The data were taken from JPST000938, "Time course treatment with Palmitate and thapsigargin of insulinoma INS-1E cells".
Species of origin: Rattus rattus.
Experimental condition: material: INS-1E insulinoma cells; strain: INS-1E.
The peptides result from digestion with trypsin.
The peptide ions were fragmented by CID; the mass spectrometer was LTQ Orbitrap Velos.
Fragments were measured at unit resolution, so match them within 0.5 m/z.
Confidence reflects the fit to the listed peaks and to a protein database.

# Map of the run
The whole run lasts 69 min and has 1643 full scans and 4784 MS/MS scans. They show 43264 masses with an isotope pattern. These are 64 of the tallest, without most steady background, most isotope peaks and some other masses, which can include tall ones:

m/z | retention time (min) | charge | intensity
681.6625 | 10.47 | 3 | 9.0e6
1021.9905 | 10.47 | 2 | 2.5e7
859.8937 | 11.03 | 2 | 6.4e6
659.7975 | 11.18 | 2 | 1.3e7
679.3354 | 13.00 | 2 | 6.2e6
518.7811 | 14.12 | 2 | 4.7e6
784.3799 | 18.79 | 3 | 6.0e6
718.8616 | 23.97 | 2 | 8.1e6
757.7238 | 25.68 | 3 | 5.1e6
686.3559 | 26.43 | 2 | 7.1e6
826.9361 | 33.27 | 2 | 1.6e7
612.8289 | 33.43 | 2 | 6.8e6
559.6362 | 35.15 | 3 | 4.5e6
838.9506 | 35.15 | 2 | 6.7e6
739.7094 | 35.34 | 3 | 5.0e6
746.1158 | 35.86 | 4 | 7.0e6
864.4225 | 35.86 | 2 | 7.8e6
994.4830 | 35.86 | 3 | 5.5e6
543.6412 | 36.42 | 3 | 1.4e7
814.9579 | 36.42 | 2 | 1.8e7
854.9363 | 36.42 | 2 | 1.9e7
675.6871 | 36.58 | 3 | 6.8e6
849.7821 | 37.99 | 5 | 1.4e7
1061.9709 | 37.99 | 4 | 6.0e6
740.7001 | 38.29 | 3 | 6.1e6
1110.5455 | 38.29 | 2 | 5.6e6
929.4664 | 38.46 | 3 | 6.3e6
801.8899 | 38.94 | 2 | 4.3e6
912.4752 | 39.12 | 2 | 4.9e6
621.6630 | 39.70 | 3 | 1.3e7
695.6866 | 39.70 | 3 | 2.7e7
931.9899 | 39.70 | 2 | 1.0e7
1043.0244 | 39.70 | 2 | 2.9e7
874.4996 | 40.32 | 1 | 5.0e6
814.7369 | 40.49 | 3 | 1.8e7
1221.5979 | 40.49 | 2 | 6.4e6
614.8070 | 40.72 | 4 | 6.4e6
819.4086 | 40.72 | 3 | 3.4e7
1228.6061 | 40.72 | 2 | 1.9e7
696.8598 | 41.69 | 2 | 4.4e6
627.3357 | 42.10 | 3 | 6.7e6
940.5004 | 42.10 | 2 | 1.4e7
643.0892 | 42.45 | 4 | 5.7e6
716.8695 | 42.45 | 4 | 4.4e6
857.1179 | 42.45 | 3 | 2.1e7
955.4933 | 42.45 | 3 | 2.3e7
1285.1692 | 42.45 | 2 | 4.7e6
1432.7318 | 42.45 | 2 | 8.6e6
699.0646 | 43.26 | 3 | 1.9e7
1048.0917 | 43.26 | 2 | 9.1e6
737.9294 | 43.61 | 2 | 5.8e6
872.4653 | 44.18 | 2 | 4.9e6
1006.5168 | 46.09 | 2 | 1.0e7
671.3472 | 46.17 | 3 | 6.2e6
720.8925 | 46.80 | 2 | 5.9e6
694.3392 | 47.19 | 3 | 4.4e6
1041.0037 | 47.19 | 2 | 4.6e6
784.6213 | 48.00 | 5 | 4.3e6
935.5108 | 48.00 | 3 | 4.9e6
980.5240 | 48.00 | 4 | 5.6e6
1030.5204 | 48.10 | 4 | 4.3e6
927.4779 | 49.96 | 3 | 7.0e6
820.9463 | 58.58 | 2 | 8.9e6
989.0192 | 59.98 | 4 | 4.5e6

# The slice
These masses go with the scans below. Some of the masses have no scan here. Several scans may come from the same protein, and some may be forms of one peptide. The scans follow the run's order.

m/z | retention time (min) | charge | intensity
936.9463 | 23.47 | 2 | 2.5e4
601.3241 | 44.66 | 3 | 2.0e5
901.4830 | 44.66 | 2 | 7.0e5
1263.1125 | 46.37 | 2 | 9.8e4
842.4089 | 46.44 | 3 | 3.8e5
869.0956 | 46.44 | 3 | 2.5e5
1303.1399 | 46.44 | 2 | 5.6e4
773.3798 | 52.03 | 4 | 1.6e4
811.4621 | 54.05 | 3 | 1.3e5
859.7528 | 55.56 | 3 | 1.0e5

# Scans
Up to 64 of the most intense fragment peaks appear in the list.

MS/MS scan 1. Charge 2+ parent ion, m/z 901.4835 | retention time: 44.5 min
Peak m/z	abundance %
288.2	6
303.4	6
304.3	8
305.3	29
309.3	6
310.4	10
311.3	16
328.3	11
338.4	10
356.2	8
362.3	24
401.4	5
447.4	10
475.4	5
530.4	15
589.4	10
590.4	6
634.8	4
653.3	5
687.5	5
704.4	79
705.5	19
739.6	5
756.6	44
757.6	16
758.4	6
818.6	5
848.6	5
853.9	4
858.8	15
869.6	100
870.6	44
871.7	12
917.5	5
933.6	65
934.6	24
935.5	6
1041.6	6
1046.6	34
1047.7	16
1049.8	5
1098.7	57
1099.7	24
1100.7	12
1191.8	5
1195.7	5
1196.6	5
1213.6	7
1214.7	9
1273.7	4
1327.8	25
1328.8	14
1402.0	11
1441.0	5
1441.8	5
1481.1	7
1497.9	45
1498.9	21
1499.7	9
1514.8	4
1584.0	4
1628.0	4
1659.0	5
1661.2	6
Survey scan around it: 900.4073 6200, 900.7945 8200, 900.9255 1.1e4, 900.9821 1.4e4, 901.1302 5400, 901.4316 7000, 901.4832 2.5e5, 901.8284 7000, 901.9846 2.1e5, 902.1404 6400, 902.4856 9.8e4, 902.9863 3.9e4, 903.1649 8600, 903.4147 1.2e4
Match: (itraq8)-GINDGGDLPEELLR (very strong)
From: Cytohesin-1 (Cyth1, P97694, Rattus norvegicus)
Interpreted peaks: 288.2 [y2 +LR] | 401.4 [y3 +L] | 530.4 [y4 +E] | 756.6 [y6 +PE] | 869.6 [y7 +L] | 1041.6 [y9 +GD] | 1098.7 [y10 +G] | 1213.6 [y11 +D] | 1327.8 [y12 +N] | 362.3 [b1 +(itraq8)-G] | 475.4 [b2 +I] | 589.4 [b3 +N] | 704.4 [b4 +D] | 818.6 [b6 +GG] | 933.6 [b7 +D] | 1046.6 [b8 +L] | 1514.8 [b12] | 1628.0 [b13 +L] | 1195.7 [y11-H2O] | 1196.6 [y11-NH3] | 687.5 [b4-NH3] | 1497.9 [b12-NH3] | 447.4 [a2] | 705.5 [b4 13C] | 757.6 [y6 13C] | 870.6 [y7 13C] | 934.6 [b7 13C] | 1047.7 [b8 13C] | 1099.7 [y10 13C] | 1328.8 [y12 13C] | 1498.9 [b12-NH3 13C]

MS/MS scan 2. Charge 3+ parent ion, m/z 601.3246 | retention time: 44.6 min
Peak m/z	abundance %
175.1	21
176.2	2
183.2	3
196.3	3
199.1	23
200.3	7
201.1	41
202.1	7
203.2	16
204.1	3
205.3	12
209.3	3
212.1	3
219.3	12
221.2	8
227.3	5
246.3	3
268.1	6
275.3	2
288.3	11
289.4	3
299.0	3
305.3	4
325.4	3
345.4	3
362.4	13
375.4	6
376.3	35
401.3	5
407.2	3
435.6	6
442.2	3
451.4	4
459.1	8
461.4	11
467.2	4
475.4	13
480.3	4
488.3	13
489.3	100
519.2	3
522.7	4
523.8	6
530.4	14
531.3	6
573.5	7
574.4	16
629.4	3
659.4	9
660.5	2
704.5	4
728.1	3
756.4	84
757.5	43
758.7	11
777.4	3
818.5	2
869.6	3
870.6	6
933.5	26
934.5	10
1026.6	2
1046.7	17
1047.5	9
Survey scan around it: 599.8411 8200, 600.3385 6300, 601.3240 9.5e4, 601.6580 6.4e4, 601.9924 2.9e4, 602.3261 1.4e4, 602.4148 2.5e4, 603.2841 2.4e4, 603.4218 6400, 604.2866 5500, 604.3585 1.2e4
The same neutral mass as scan 1, in a different charge state and at about the same time. The peaks in common include that scan's b6, b7, b8, y2, y3, y4, y6 and y7.
Match: (itraq8)-GINDGGDLPEELLR (very strong)
From: Cytohesin-1 (Cyth1, P97694, Rattus norvegicus)
Interpreted peaks: 175.1 [y1 +R] | 288.3 [y2 +L] | 401.3 [y3 +L] | 201.1 [y3 2+] | 530.4 [y4 +E] | 659.4 [y5 +E] | 756.4 [y6 +P] | 869.6 [y7 +L] | 362.4 [b1 +(itraq8)-G] | 475.4 [b2 +I] | 704.5 [b4 +ND] | 818.5 [b6 +GG] | 933.5 [b7 +D] | 1046.7 [b8 +L] | 523.8 [b8 2+] | 531.3 [y4 13C] | 660.5 [y5 13C] | 757.5 [y6 13C] | 934.5 [b7 13C] | 1047.5 [b8 13C]

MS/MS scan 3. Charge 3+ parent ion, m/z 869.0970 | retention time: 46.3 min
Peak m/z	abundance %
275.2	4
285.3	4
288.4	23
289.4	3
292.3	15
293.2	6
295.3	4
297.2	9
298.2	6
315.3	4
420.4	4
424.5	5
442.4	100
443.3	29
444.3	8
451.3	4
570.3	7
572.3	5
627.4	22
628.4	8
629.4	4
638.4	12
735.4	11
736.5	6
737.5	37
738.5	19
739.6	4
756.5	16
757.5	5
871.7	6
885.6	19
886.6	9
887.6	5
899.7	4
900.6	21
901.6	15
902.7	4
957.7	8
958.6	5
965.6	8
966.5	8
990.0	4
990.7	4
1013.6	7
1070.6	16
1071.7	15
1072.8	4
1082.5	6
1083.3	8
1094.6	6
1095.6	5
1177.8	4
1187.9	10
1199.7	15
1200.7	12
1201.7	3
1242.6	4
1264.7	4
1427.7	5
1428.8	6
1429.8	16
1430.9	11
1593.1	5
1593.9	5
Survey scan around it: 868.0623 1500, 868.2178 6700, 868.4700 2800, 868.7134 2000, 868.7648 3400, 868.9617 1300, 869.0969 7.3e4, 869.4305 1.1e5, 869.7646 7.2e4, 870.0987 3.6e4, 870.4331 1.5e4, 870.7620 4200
Match: (itraq8)-DFAVYGLETEYQEEGQPLGR (very strong)
From: Sad1 and UNC84 domain containing 1 (Sun1, A0A8I6A5F2, Rattus norvegicus)
Interpreted peaks: 442.4 [y4] | 570.3 [y5 +Q] | 627.4 [y6 +G] | 756.5 [y7 +E] | 885.6 [y8 +E] | 1013.6 [y9 +Q] | 638.4 [b3 +(itraq8)-DFA] | 737.5 [b4 +V] | 900.6 [b5 +Y] | 957.7 [b6 +G] | 1070.6 [b7 +L] | 1199.7 [b8 +E] | 1429.8 [b10 +TE] | 990.0 [b14 2+] | 1082.5 [b16 2+ +GQ] | 1187.9 [b18 2+ +PL] | 443.3 [y4 13C] | 628.4 [y6 13C] | 738.5 [b4 13C] | 757.5 [y7 13C] | 886.6 [y8 13C] | 901.6 [b5 13C] | 958.6 [b6 13C] | 1200.7 [b8 13C] | 1430.9 [b10 13C]

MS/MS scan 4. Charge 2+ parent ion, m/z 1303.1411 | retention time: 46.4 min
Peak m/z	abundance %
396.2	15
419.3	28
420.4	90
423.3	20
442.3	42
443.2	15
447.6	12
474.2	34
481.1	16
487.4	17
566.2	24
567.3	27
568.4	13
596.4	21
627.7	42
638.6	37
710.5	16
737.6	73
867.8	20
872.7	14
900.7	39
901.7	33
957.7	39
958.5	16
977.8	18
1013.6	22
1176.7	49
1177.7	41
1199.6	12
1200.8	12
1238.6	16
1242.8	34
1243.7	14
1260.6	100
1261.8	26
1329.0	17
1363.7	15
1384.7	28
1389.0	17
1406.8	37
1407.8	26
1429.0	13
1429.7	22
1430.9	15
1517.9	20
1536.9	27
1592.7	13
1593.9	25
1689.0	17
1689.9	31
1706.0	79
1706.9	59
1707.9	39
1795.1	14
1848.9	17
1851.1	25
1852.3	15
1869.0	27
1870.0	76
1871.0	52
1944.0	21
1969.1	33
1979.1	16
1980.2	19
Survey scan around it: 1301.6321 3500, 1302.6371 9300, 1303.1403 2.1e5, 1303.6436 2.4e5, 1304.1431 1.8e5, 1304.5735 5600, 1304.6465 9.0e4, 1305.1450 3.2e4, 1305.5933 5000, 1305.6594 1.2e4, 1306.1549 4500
The same neutral mass as scan 3, at another charge and at about the same time. Shared peaks include that scan's b4, b5, b6, b8, b10, y4, y6 and y9.
Match: (itraq8)-DFAVYGLETEYQEEGQPLGR (very strong)
From: Sad1 and UNC84 domain containing 1 (Sun1, A0A8I6A5F2, Rattus norvegicus)
Interpreted peaks: 442.3 [y4] | 627.7 [y6 +GQ] | 1013.6 [y9 +QEE] | 1176.7 [y10 +Y] | 1406.8 [y12 +TE] | 1706.0 [y15 +GLE] | 1869.0 [y16 +Y] | 420.4 [b1 +(itraq8)-D] | 567.3 [b2 +F] | 638.6 [b3 +A] | 737.6 [b4 +V] | 900.7 [b5 +Y] | 957.7 [b6 +G] | 1199.6 [b8 +LE] | 1429.7 [b10 +TE] | 1592.7 [b11 +Y] | 1979.1 [b14 +QEE] | 1517.9 [y13-H2O] | 1689.0 [y15-NH3] | 872.7 [a5] | 443.2 [y4 13C] | 568.4 [b2 13C] | 958.5 [b6 13C] | 1177.7 [y10 13C] | 1407.8 [y12 13C] | 1430.9 [b10 13C] | 1706.9 [y15 13C] | 1980.2 [b14 13C]

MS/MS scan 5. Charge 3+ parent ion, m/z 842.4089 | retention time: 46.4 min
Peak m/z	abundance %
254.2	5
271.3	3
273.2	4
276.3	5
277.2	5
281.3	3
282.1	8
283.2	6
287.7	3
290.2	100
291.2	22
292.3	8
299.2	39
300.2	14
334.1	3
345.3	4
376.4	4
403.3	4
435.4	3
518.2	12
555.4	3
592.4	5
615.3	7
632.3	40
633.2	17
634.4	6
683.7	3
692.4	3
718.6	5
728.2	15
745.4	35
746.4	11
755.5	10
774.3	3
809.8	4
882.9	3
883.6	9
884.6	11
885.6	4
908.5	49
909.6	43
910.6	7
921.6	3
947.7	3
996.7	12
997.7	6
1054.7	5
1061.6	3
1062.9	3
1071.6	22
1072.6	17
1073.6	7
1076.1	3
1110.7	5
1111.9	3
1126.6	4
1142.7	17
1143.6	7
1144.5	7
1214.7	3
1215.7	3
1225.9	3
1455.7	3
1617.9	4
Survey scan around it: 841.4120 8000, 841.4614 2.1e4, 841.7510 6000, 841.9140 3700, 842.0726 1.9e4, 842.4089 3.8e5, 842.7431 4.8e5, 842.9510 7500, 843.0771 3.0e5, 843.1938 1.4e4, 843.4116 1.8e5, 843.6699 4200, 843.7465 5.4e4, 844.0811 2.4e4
Match: (itraq8)-ASEYQLNDSAAYYLNDLDR (very strong)
From: Guanine nucleotide-binding protein G(t) subunit alpha-3 (Gnat3, P29348, Rattus norvegicus)
Interpreted peaks: 290.2 [y2 +DR] | 403.3 [y3 +L] | 518.2 [y4 +D] | 632.3 [y5 +N] | 745.4 [y6 +L] | 908.5 [y7 +Y] | 1071.6 [y8 +Y] | 1142.7 [y9 +A] | 376.4 [b1 +(itraq8)-A] | 592.4 [b3 +SE] | 755.5 [b4 +Y] | 883.6 [b5 +Q] | 996.7 [b6 +L] | 1110.7 [b7 +N] | 692.4 [b10 2+ +DSA] | 728.2 [b11 2+ +A] | 1617.9 [b12 +Y] | 947.7 [b14 2+ +YL] | 273.2 [y2-NH3] | 615.3 [y5-NH3] | 435.4 [a2] | 633.2 [y5 13C] | 746.4 [y6 13C] | 997.7 [b6 13C] | 1072.6 [y8 13C] | 1111.9 [b7 13C] | 1143.6 [y9 13C]

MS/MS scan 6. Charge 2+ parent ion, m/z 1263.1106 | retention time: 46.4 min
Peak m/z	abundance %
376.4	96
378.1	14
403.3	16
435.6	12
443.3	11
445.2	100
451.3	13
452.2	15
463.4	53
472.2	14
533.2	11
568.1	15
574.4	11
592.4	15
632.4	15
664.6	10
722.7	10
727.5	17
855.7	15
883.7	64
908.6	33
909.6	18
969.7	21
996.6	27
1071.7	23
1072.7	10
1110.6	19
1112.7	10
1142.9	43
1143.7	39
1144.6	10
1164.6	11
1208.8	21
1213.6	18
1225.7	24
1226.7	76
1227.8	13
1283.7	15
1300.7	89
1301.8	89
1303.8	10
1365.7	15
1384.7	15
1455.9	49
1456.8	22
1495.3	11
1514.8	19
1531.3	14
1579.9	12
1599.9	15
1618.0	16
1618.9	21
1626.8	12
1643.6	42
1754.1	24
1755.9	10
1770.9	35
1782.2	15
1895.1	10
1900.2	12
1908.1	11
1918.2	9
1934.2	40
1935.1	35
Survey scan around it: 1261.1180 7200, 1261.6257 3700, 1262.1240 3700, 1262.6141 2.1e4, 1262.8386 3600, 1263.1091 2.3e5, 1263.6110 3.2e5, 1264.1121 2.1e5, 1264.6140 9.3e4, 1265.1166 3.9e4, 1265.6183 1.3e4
The same neutral mass as scan 5, in a different charge state and at about the same time. Shared peaks include scan 5's b6, b7, b12, y3, y5, y7, y8 and y9.
Match: (itraq8)-ASEYQLNDSAAYYLNDLDR (very strong)
From: Guanine nucleotide-binding protein G(t) subunit alpha-3 (Gnat3, P29348, Rattus norvegicus)
Interpreted peaks: 403.3 [y3 +LDR] | 632.4 [y5 +ND] | 908.6 [y7 +YL] | 1071.7 [y8 +Y] | 1142.9 [y9 +A] | 1213.6 [y10 +A] | 1300.7 [y11 +S] | 1770.9 [y15] | 1934.2 [y16 +Y] | 376.4 [b1 +(itraq8)-A] | 463.4 [b2 +S] | 592.4 [b3 +E] | 883.7 [b5 +YQ] | 996.6 [b6 +L] | 1110.6 [b7 +N] | 1225.7 [b8 +D] | 1618.0 [b12] | 1283.7 [y11-NH3] | 574.4 [b3-H2O] | 1365.7 [b10-H2O] | 1599.9 [b12-H2O] | 727.5 [a4 or y6-H2O] | 909.6 [y7 13C] | 1072.7 [y8 13C] | 1143.7 [y9 13C] | 1301.8 [y11 13C] | 1935.1 [y16 13C]

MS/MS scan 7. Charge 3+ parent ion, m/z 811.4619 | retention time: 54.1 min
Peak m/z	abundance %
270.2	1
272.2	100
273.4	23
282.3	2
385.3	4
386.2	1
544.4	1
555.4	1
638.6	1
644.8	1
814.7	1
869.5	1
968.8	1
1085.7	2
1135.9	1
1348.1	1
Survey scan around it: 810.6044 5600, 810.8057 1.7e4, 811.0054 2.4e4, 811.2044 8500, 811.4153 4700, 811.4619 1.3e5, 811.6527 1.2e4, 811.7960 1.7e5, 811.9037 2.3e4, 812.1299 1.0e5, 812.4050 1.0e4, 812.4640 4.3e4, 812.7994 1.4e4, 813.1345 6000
Match: (itraq8)-LLLQDTFLVTDQDAGLLPR (strong)
From: Triple functional domain protein (Trio, F1M0Z1, Rattus norvegicus)
Interpreted peaks: 272.2 [y2 +PR] | 385.3 [y3 +L] | 555.4 [y5 +GL] | 1085.7 [y10] | 1135.9 [b7] | 386.2 [y3 13C]

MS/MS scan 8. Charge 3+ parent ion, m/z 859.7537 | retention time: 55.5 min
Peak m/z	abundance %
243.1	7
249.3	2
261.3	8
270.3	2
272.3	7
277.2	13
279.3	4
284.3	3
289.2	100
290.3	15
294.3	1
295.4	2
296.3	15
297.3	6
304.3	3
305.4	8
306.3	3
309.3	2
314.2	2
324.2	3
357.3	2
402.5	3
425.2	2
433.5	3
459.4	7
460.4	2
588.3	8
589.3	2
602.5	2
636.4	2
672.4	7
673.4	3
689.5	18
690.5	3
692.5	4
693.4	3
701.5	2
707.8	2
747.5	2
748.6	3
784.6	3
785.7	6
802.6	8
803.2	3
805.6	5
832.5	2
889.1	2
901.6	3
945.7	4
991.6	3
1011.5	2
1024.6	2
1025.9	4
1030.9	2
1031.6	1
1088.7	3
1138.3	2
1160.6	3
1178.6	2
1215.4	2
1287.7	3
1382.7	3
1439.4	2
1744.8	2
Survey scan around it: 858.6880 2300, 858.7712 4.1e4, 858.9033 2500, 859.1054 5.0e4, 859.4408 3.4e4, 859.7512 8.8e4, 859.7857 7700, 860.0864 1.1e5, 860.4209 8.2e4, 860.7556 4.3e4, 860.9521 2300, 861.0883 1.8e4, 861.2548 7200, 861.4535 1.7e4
Match: (itraq8)-QGDENYM(ox)EFLEVLTEGLNR (very strong)
From: Solute carrier family 12 member 7 (Slc12a7, Q5RK27, Rattus norvegicus)
Interpreted peaks: 289.2 [y2 +NR] | 402.5 [y3 +L] | 459.4 [y4 +G] | 689.5 [y6 +TE] | 802.6 [y7 +L] | 901.6 [y8 +V] | 433.5 [b1 +(itraq8)-Q] | 1287.7 [b8] | 1088.7 [b16 2+] | 272.3 [y2-NH3] | 672.4 [y6-NH3] | 460.4 [y4 13C] | 673.4 [y6-NH3 13C] | 690.5 [y6 13C]

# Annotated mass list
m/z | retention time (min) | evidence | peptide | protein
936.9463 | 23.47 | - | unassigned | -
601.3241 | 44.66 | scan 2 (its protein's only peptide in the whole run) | (itraq8)-GINDGGDLPEELLR | Cyth1 (rests on one peptide)
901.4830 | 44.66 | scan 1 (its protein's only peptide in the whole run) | (itraq8)-GINDGGDLPEELLR | Cyth1 (rests on one peptide)
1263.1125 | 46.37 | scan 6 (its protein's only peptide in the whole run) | (itraq8)-ASEYQLNDSAAYYLNDLDR | Gnat3 (rests on one peptide)
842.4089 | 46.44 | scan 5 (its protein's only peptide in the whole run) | (itraq8)-ASEYQLNDSAAYYLNDLDR | Gnat3 (rests on one peptide)
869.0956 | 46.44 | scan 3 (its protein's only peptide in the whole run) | (itraq8)-DFAVYGLETEYQEEGQPLGR | Sun1 (rests on one peptide)
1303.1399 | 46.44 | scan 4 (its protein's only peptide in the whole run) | (itraq8)-DFAVYGLETEYQEEGQPLGR | Sun1 (rests on one peptide)
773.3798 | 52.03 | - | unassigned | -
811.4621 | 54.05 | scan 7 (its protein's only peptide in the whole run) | (itraq8)-LLLQDTFLVTDQDAGLLPR | Trio (rests on one peptide)
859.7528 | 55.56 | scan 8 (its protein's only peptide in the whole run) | (itraq8)-QGDENYM(ox)EFLEVLTEGLNR | Slc12a7 (rests on one peptide)